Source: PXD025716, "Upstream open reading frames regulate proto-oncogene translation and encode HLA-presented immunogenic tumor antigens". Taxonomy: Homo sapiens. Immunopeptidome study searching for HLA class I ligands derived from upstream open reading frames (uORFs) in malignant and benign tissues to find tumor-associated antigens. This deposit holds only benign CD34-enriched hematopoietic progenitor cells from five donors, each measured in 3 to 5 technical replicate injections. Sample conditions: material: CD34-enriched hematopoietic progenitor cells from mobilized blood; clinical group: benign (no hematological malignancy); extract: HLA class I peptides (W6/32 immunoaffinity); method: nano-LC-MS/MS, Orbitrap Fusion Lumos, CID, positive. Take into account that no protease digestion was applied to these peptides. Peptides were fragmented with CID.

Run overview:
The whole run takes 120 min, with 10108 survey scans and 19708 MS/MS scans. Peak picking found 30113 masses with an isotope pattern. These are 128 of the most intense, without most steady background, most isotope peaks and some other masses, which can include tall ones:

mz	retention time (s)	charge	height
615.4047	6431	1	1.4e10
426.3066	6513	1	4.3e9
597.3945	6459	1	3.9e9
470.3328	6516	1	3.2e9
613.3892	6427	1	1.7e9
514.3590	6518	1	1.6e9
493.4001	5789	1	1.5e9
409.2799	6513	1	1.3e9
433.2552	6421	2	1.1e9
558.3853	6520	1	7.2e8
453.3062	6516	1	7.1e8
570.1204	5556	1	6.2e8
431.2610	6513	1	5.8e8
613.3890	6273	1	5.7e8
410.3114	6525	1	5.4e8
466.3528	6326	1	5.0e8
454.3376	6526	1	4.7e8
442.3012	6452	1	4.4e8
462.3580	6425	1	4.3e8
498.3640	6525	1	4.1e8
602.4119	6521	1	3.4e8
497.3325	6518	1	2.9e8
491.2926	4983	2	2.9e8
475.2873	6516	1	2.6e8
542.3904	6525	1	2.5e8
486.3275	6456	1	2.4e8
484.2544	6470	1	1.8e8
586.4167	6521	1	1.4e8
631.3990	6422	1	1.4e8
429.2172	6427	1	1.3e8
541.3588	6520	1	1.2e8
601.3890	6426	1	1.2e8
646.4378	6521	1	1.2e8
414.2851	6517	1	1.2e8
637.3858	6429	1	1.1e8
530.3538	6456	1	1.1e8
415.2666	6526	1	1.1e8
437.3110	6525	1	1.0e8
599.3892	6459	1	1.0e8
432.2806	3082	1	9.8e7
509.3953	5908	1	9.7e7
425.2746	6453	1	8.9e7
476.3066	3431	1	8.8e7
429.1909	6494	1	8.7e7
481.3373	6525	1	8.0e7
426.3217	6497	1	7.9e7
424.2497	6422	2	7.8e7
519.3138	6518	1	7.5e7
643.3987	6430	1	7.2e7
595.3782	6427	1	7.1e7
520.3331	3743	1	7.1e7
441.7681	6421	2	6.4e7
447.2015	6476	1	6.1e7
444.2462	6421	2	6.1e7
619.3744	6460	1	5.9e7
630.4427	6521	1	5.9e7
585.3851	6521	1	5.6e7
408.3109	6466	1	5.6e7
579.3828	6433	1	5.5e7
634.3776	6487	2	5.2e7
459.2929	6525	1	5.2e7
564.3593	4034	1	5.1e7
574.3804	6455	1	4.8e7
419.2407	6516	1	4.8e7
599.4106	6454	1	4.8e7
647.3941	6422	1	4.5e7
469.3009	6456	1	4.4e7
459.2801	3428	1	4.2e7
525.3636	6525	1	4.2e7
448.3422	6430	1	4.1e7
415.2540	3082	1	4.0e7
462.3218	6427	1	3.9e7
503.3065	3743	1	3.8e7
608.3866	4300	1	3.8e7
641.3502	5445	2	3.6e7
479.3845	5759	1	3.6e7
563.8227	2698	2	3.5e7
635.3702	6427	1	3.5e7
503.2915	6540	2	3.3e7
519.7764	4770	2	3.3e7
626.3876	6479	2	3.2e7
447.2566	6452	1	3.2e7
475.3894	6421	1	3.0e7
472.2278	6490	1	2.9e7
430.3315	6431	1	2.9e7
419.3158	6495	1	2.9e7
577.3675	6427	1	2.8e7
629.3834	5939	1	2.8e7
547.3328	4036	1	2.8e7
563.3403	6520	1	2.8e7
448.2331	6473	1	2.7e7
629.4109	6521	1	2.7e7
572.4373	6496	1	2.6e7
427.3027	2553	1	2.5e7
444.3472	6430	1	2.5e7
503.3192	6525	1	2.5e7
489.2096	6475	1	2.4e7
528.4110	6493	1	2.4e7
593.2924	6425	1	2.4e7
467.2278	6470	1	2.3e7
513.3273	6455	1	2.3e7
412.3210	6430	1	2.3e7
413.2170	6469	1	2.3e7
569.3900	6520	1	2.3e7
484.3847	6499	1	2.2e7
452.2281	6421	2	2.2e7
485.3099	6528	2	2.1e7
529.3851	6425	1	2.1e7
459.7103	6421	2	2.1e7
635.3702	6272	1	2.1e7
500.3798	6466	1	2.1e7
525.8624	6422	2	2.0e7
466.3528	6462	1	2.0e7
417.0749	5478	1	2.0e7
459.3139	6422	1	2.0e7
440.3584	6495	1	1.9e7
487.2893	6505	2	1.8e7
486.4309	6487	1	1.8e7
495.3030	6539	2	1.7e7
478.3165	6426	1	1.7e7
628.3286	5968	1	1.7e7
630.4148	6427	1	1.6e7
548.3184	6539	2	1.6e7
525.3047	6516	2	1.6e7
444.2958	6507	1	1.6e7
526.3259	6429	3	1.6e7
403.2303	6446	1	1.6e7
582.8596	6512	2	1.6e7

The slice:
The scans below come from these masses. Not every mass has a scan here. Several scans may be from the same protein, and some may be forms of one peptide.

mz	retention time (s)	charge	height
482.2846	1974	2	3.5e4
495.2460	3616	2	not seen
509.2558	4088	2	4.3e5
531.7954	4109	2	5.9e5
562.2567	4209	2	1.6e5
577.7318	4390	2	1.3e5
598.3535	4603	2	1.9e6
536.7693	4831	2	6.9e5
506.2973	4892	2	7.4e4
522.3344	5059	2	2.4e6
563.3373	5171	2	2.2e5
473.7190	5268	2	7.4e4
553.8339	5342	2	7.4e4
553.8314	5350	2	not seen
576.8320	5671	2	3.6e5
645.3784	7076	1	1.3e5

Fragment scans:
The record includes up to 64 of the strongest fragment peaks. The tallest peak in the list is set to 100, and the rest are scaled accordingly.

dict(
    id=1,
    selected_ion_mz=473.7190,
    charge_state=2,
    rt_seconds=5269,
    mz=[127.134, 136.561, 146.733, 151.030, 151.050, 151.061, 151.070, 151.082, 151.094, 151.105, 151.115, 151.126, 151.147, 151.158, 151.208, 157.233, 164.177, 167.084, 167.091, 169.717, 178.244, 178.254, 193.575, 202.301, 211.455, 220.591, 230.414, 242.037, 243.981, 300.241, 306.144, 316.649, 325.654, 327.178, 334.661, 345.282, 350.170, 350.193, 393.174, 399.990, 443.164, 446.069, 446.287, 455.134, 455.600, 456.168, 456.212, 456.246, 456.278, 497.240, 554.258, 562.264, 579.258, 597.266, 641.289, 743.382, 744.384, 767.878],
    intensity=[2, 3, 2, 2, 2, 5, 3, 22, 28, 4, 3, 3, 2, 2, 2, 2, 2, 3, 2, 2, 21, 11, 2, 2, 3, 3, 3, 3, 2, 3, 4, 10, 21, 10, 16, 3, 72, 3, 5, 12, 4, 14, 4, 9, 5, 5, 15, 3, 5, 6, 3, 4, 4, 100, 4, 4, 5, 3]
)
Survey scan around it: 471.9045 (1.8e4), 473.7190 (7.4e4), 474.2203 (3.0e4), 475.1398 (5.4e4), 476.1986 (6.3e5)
Matched peaks:
y3 +PSF: 350.170
y4 +F: 497.240
y5 +G: 554.258
y6 +S: 641.289
b3 +SAF: 306.144
b4 +S: 393.174
b6 +GF: 597.266
b6-18: 579.258
Interpretation: SAFSGFPSF
Probability: 0.99
Source protein: DnaJ homolog subfamily B member 6 (DNAJB6, O75190)

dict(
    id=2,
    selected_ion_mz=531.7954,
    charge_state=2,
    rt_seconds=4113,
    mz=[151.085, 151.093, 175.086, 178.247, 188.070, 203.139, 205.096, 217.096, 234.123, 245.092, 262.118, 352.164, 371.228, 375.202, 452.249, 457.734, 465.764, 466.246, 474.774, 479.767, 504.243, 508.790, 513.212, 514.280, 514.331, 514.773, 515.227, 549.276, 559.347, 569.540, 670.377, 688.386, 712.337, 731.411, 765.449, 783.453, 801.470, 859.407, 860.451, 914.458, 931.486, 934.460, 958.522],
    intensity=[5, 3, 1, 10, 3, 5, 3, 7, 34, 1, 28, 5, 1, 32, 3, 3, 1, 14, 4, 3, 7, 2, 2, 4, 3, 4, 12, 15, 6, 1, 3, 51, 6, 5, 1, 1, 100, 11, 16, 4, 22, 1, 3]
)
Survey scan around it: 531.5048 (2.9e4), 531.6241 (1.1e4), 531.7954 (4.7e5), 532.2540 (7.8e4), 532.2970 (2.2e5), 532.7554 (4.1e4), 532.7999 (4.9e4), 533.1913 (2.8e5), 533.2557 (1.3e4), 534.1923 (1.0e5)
Matched peaks:
y2 +AL: 203.139
y5 +KVE: 559.347
y6 +E: 688.386
y7 +I: 801.470
y8^2 +F: 474.774
b2 +NF: 262.118
b3 +I: 375.202
b4 +E: 504.243
b6 +KV: 731.411
b7 +E: 860.451
b8 +A: 931.486
b8^2: 466.246
y6-18: 670.377
y7-18: 783.453
y8-18^2: 465.764
b2-17: 245.092
b8-17: 914.458
b8-17^2: 457.734
a2: 234.123
int. IEK: 371.228
Interpretation: NFIEKVEAL
Probability: 0.99
Source protein: FACT complex subunit SPT16 (SUPT16H, Q9Y5B9)

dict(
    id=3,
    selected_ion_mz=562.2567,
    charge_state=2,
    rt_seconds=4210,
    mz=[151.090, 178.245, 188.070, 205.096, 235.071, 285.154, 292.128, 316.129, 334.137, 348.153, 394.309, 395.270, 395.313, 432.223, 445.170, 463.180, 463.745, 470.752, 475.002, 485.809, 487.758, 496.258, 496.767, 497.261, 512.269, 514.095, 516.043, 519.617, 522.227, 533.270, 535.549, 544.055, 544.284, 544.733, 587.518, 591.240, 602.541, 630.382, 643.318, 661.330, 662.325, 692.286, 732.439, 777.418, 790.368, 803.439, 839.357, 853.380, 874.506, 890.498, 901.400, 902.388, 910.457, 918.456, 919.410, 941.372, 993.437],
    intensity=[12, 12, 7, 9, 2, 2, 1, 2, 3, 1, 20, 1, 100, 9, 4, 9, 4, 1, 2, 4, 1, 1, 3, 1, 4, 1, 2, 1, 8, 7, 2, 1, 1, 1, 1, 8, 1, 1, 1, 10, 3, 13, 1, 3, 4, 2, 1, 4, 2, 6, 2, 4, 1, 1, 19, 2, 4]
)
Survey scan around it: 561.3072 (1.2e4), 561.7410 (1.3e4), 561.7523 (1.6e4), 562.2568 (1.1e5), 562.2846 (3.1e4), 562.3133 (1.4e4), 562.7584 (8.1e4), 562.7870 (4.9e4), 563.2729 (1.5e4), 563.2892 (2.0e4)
Matched peaks:
y1 +W: 205.096
y2 +E: 334.137
y3 +E: 463.180
y4 +Q: 591.240
y5 +T: 692.286
y6 +F: 839.357
b3 +AVN: 285.154
b4 +F: 432.223
b5 +T: 533.270
b6 +Q: 661.330
b7 +E: 790.368
b8 +E: 919.410
y2-18: 316.129
y3-18: 445.170
b6-18: 643.318
b8-18: 901.400
b8-17: 902.388
Interpretation: AVNFTQEEW
Probability: 0.99
Source protein: Zinc finger protein 709 (ZNF709, Q8N972) (or a close relative)

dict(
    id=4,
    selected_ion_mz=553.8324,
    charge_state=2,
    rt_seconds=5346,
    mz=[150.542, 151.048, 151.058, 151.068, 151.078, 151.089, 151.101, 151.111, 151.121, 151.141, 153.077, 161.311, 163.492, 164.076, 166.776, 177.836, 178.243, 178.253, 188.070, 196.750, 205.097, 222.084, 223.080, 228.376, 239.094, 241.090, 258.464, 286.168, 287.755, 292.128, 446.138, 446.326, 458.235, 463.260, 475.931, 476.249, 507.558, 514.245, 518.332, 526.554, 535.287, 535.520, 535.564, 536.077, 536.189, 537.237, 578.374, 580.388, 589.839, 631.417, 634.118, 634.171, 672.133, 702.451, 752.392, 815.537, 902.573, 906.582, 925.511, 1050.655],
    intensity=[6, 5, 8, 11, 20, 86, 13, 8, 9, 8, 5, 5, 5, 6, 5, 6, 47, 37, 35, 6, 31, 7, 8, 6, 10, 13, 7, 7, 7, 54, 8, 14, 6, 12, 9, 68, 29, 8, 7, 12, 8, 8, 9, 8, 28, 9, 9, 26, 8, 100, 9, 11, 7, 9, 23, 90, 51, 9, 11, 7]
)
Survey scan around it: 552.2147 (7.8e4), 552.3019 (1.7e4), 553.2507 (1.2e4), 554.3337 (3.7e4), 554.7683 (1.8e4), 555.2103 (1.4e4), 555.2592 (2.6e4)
Matched peaks:
y1 +W: 205.097
y2 +S: 292.128
y4 +AL: 476.249
y6 +YI: 752.392
b4: 518.332
b5 +I: 631.417
b6 +A: 702.451
b7 +L: 815.537
b8 +S: 902.573
y4-18: 458.235
Interpretation: KLLYIALSW
Probability: 0.99
Source protein: Zinc finger MYM-type protein 1 (ZMYM1, Q5SVZ6)

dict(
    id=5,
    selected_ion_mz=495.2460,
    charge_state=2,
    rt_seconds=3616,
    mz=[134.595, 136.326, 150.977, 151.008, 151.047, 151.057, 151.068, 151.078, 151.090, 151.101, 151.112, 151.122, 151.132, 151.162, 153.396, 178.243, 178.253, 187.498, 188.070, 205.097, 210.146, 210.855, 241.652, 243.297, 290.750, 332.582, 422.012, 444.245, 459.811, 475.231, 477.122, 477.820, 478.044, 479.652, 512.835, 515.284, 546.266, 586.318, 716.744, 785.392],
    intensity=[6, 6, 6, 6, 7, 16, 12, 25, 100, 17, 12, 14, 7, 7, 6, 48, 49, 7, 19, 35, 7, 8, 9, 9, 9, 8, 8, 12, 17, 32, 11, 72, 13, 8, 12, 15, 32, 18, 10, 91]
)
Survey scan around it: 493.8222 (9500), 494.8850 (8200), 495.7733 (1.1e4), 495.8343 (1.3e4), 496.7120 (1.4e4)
Matched peaks: nothing assigned
Interpretation: no peptide assigned

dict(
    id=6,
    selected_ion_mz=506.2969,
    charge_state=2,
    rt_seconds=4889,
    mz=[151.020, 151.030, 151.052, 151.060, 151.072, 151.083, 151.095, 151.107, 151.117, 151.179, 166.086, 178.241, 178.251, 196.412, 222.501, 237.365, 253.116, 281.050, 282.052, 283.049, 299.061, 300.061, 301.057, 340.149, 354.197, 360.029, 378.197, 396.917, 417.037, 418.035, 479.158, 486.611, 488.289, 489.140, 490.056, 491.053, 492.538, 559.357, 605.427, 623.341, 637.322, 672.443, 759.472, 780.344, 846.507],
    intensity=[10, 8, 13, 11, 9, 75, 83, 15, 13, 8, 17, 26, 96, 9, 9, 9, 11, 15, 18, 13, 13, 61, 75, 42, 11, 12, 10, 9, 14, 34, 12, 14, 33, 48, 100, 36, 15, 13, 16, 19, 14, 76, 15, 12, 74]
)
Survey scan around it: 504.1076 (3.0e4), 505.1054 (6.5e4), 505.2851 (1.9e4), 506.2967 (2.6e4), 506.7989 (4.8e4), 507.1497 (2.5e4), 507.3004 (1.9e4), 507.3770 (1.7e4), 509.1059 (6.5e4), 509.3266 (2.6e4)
Matched peaks:
y1 +F: 166.086
y2 +S: 253.116
y3 +S: 340.149
y6 +LGL: 623.341
b5: 559.357
b6 +L: 672.443
b7 +S: 759.472
b8 +S: 846.507
Interpretation: KLFLGLSSF
Probability: 0.99
Source protein: Metalloendopeptidase OMA1, mitochondrial (OMA1, Q96E52)

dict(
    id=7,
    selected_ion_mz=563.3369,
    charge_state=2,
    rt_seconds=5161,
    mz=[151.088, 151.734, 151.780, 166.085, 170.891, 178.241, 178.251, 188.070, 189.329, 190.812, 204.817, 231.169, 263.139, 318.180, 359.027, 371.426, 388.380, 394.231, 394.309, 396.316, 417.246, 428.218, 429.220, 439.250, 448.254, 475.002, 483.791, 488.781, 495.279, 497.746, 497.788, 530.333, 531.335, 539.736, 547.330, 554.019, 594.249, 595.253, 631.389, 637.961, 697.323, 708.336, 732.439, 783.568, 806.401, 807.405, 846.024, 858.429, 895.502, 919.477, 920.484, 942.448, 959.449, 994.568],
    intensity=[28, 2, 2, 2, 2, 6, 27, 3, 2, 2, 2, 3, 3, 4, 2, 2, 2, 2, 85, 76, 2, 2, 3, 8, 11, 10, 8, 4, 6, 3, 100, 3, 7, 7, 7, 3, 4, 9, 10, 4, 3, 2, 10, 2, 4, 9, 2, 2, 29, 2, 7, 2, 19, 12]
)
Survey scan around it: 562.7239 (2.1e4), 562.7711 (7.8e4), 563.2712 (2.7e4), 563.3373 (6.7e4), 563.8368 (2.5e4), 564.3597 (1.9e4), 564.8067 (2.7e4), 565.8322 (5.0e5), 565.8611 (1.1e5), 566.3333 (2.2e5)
Matched peaks:
y2 +VL: 231.169
y3 +Y: 394.231
y4 +T: 495.279
b5: 631.389
b6 +T: 732.439
b7 +Y: 895.502
b7^2: 448.254
b8 +V: 994.568
b8^2: 497.788
b7-18^2: 439.250
b8-18^2: 488.781
Interpretation: RTFLLTYVL
Probability: 0.99
Source protein: Exportin-4 (XPO4, Q9C0E2)
Another precursor seems to contribute: GTYSGQIVLW (2+), giving y2 318.180, y3 417.246, y4 530.333, b6 594.249, b8 806.401

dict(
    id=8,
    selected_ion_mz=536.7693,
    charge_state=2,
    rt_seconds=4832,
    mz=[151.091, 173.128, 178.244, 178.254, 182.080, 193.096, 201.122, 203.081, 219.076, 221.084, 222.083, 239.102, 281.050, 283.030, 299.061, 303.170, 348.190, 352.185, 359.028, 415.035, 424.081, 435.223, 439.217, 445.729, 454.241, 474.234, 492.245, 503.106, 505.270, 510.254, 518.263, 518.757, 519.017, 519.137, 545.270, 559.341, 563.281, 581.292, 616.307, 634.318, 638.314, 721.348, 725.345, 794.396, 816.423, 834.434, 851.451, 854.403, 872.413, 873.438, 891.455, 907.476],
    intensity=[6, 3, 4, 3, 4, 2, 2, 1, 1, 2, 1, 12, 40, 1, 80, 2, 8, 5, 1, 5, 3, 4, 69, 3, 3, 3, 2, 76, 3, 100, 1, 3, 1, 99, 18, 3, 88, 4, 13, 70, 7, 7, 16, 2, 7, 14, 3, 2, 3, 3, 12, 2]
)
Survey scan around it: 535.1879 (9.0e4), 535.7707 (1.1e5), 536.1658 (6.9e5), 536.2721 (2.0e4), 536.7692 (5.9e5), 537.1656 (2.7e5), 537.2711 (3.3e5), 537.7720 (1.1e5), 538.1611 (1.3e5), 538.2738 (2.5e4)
Matched peaks:
y1 +Y: 182.080
y2 +G: 239.102
y3 +L: 352.185
y4 +S: 439.217
y5 +A: 510.254
y6 +A: 581.292
y7 +G: 638.314
y8 +S: 725.345
y9 +F: 872.413
b2 +SI: 201.122
b3 +F: 348.190
b4 +S: 435.223
b5 +G: 492.245
b6 +A: 563.281
b7 +A: 634.318
b8 +S: 721.348
b9 +L: 834.434
b10 +G: 891.455
y9-18: 854.403
b5-18: 474.234
b6-18: 545.270
b7-18: 616.307
b9-18: 816.423
b10-18: 873.438
a2: 173.128
Interpretation: SIFSGAASLGY
Probability: 0.99
Source protein: Amyloid beta A4 precursor protein-binding family B member 1-interacting protein (APBB1IP, Q7Z5R6)

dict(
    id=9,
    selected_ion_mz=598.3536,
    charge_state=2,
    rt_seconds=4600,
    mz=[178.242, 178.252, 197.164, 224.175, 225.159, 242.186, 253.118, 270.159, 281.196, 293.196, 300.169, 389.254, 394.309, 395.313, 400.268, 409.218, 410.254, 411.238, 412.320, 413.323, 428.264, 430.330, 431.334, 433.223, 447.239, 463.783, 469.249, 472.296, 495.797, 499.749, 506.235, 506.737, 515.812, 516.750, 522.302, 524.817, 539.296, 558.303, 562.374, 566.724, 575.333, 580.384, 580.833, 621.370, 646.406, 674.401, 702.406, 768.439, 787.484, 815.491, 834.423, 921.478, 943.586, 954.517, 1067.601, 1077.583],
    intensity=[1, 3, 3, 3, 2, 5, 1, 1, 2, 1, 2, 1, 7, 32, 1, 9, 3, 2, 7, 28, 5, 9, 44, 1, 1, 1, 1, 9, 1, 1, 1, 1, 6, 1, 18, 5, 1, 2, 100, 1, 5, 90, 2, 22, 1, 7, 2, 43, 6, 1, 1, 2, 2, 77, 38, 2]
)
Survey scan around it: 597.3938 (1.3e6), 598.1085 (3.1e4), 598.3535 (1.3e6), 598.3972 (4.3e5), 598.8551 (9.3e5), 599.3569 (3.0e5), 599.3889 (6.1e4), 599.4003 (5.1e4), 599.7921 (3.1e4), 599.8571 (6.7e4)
Matched peaks:
y2 +SF: 253.118
y3 +R: 409.218
y4 +I: 522.302
y5 +V: 621.370
y6 +F: 768.439
y7 +W: 954.517
y8 +L: 1067.601
b2 +KL: 242.186
b3 +W: 428.264
b4 +F: 575.333
b5 +V: 674.401
b6 +I: 787.484
b7 +R: 943.586
b7^2: 472.296
b8^2 +S: 515.812
y7-17^2: 469.249
b2-18: 224.175
b2-17: 225.159
b3-18: 410.254
b3-17: 411.238
b4-17: 558.303
b7-17^2: 463.783
a3: 400.268
a5: 646.406
int. LW: 300.169
int. WFV: 433.223
int. LWF: 447.239
Interpretation: KLWFVIRSF
Probability: 0.99
Source protein: Histidine decarboxylase (HDC, P19113)

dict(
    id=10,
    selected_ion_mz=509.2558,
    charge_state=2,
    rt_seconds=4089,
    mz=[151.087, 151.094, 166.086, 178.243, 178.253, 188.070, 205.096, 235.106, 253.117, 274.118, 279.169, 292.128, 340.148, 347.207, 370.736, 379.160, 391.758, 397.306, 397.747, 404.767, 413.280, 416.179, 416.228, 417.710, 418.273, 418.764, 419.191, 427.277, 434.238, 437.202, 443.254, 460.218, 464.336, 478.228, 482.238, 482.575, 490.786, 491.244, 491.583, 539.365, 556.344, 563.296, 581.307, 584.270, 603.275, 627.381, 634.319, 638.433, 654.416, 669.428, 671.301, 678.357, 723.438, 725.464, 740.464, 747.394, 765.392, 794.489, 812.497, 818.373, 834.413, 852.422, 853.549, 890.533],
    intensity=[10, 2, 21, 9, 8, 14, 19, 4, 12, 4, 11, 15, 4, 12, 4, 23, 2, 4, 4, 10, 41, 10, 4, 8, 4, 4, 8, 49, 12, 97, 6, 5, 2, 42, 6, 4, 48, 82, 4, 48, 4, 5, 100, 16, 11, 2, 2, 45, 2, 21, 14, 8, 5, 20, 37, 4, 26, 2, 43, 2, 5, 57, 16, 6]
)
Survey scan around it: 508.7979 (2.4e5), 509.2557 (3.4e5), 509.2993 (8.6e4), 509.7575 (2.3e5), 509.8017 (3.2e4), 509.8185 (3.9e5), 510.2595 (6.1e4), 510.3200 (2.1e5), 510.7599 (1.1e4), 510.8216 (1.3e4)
Matched peaks:
y1 +F: 166.086
y2 +S: 253.117
y3 +S: 340.148
y4 +P: 437.202
y5 +F: 584.270
y6 +S: 671.301
y7 +F: 818.373
b3 +KAF: 347.207
b4 +S: 434.238
b5 +F: 581.307
b6 +P: 678.357
b7 +S: 765.392
b8 +S: 852.422
y2-18: 235.106
y4-18: 419.191
b4-18: 416.228
b5-18: 563.296
b8-18: 834.413
b8-18^2: 417.710
Interpretation: KAFSFPSSF
Probability: 0.99
Source protein: Zinc finger protein 709 (ZNF709, Q8N972)
Another precursor seems to contribute: RLLGVVSSW (2+), giving y1 205.096, y2 292.128, y3 379.160, y4 478.228, b5 539.365, y6 634.319, b6 638.433, b7 725.464, b8 812.497

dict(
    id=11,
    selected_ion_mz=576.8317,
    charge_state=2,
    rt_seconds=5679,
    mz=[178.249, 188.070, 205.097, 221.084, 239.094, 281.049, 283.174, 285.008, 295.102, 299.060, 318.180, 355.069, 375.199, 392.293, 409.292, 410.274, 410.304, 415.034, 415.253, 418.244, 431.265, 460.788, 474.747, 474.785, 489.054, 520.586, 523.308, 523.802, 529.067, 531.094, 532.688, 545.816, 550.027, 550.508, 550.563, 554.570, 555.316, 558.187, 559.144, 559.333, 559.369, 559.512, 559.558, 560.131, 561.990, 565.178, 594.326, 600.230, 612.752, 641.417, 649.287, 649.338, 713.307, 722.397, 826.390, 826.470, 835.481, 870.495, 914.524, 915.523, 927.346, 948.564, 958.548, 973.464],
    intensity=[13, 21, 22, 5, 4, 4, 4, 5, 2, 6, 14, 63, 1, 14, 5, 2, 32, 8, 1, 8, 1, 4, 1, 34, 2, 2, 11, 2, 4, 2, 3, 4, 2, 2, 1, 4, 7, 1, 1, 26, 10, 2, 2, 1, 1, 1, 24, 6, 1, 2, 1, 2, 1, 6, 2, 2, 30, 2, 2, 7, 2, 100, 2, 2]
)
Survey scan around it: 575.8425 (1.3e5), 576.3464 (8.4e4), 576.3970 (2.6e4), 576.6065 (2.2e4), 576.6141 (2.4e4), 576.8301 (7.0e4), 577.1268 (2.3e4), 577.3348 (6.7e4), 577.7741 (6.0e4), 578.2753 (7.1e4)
Matched peaks:
y1 +W: 205.097
y2 +L: 318.180
y3 +L: 431.265
y4 +Y: 594.326
b5: 559.333
b6 +Y: 722.397
b7 +L: 835.481
b7^2: 418.244
b8 +L: 948.564
b8^2: 474.785
Interpretation: RVFGVYLLW
Probability: 0.99
Source protein: Delta(14)-sterol reductase LBR (LBR, Q14739)
Another precursor seems to contribute: YSEGYLLFY (2+), giving y4 555.316, b5 600.230, b7 826.390, b8 973.464

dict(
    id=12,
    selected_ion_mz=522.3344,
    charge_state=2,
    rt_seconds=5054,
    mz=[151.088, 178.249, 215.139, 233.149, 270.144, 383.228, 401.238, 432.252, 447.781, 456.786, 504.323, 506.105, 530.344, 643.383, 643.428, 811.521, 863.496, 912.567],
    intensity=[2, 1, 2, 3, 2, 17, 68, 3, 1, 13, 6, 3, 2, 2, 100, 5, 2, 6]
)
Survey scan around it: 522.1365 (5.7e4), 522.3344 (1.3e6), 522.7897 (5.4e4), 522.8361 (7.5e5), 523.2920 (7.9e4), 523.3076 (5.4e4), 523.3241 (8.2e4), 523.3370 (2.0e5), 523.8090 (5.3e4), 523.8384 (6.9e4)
Matched peaks:
y2 +TI: 233.149
y4 +PA: 401.238
b4: 530.344
b5 +I: 643.428
b7 +PA: 811.521
b8 +T: 912.567
b8^2: 456.786
y2-18: 215.139
y4-18: 383.228
b8-18^2: 447.781
int. PAT: 270.144
Interpretation: RLFLIPATI
Probability: 0.99
Source protein: Histidine decarboxylase (HDC, P19113)

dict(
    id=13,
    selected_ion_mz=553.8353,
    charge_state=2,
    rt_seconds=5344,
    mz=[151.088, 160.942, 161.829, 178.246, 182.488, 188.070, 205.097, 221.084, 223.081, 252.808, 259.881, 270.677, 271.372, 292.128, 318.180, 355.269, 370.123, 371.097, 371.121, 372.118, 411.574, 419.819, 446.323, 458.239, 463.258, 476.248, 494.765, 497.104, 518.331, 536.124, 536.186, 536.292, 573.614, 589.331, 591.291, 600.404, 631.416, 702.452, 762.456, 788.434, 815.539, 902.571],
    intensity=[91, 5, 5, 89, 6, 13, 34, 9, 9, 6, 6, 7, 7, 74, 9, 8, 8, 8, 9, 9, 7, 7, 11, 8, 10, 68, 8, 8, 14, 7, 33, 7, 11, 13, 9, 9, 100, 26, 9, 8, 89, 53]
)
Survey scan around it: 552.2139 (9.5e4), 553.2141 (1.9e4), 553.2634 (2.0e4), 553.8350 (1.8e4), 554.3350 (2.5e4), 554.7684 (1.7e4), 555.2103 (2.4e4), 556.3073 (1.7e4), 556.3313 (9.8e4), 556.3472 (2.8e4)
The same precursor as scan 4 and at about the same time. Recurring here: that scan's b4, b5, b6, b7, b8, y1, y2 and y4.
Matched peaks:
y1 +W: 205.097
y2 +S: 292.128
y4 +AL: 476.248
y5 +I: 589.331
b3 +KLL: 355.269
b4 +Y: 518.331
b5 +I: 631.416
b6 +A: 702.452
b7 +L: 815.539
b8 +S: 902.571
y4-18: 458.239
Interpretation: KLLYIALSW
Probability: 0.99
Source protein: Zinc finger MYM-type protein 1 (ZMYM1, Q5SVZ6)

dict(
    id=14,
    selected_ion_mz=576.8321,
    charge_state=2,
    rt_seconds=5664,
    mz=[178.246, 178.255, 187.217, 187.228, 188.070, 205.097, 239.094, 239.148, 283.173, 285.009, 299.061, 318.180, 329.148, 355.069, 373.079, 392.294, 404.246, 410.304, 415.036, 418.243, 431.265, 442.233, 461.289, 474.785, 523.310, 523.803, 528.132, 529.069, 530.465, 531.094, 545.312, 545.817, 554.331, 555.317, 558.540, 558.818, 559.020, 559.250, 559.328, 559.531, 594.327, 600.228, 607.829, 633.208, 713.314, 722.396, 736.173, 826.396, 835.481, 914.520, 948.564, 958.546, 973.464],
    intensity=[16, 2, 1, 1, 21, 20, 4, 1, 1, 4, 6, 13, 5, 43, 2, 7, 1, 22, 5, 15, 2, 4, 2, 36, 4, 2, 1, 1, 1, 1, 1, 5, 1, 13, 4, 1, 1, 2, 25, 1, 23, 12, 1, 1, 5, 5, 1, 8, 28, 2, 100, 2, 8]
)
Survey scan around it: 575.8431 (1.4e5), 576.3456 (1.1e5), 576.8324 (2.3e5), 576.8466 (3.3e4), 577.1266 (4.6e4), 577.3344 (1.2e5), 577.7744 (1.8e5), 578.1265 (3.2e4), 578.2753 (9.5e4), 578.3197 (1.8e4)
Same precursor as scan 11 and at about the same time. Recurring here: scan 11's b7, b7^2, b8, b8^2, y1, y2, y3 and y4.
Matched peaks:
y1 +W: 205.097
y2 +L: 318.180
y3 +L: 431.265
y4 +Y: 594.327
b5: 559.328
b6 +Y: 722.396
b7 +L: 835.481
b7^2: 418.243
b8 +L: 948.564
b8^2: 474.785
b2-17: 239.148
Interpretation: RVFGVYLLW
Probability: 0.99
Source protein: Delta(14)-sterol reductase LBR (LBR, Q14739)
Another precursor seems to contribute: YSEGYLLFY (2+), giving y2 329.148, y3 442.233, y4 555.317, b5 600.228, b6 713.314, b7 826.396, b8 973.464

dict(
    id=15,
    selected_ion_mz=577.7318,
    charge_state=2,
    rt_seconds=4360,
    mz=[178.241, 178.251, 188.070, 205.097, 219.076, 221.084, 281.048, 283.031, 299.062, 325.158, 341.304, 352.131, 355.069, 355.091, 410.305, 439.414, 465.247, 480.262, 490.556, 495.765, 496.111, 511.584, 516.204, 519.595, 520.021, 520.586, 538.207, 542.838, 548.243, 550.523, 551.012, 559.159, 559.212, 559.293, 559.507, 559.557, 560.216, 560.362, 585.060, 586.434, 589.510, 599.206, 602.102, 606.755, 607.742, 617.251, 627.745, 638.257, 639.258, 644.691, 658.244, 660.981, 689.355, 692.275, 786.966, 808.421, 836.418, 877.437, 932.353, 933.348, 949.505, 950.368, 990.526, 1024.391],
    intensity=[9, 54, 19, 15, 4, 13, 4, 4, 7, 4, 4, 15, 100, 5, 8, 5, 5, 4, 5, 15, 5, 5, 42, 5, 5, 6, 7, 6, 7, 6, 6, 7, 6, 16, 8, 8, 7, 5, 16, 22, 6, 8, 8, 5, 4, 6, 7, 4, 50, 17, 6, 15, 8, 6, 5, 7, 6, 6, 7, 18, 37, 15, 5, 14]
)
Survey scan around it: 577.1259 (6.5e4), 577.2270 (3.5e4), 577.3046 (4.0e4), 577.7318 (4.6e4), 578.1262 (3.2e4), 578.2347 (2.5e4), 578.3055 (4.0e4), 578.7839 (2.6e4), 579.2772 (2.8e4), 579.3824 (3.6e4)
Matched peaks:
y1 +W: 205.097
y2 +M(ox): 352.131
y3 +W: 538.207
y4 +T: 639.258
b6: 516.204
b7 +T: 617.251
b9 +WM(ox): 950.368
b9-18: 932.353
Interpretation: GTADGNTWM(ox)W
Probability: 0.90
Source protein: Angio-associated migratory cell protein (AAMP, Q13685)

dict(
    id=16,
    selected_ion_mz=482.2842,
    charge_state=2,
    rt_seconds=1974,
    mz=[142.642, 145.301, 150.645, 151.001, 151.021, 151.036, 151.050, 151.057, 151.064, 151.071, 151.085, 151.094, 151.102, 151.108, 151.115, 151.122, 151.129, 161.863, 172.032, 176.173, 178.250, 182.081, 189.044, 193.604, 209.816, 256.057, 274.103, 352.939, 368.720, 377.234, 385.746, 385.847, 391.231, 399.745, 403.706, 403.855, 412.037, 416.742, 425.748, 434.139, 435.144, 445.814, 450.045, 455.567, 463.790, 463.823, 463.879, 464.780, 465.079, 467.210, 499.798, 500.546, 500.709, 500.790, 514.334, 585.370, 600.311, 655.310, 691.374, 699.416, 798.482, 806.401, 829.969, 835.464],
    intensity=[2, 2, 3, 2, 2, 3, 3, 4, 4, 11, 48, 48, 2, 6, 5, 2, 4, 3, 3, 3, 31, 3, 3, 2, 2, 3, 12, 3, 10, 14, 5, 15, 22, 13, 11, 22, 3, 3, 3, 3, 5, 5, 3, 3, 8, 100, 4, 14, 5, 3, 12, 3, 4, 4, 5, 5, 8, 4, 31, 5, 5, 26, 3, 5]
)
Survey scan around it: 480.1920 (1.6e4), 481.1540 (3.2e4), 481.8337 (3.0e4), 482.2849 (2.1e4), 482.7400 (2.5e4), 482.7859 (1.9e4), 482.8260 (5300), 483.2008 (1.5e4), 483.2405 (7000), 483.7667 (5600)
Matched peaks:
y8: 835.464
b5: 514.334
b6 +A: 585.370
b7 +N: 699.416
b8 +V: 798.482
b8^2: 399.745
b8-17^2: 391.231
Interpretation: KSKGLANVF
Probability: 0.90
Source protein: Tumor necrosis factor alpha-induced protein 2 (TNFAIP2, Q03169)

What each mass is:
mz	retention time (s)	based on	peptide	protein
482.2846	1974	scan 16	KSKGLANVF	TNFAIP2
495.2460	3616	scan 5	unassigned	-
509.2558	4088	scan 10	KAFSFPSSF	ZNF709
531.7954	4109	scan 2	NFIEKVEAL	SUPT16H
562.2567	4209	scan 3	AVNFTQEEW	ZNF709 (or a close relative)
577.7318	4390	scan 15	GTADGNTWM(ox)W	AAMP
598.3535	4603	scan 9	KLWFVIRSF	HDC
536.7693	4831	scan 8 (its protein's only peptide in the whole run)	SIFSGAASLGY	APBB1IP (rests on one peptide)
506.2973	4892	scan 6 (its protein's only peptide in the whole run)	KLFLGLSSF	OMA1 (rests on one peptide)
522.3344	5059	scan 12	RLFLIPATI	HDC
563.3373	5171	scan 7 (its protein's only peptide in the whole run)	RTFLLTYVL	XPO4 (rests on one peptide)
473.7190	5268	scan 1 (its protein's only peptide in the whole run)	SAFSGFPSF	DNAJB6 (rests on one peptide)
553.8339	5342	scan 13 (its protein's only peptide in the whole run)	KLLYIALSW	ZMYM1 (rests on one peptide)
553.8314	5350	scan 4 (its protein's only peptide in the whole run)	KLLYIALSW	ZMYM1 (rests on one peptide)
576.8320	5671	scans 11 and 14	RVFGVYLLW	LBR
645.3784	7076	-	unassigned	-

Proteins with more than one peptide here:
- Scans 3 and 10: 2 peptides of Zinc finger protein 709 (ZNF709, Q8N972). These scans cover residues 10-18 and 315-323 of its 641 residues. 1 of the peptides could also come from a close relative.
- Scans 9 and 12: 2 peptides of Histidine decarboxylase (HDC, P19113). These scans cover residues 361-369 and 432-440 of its 662 residues.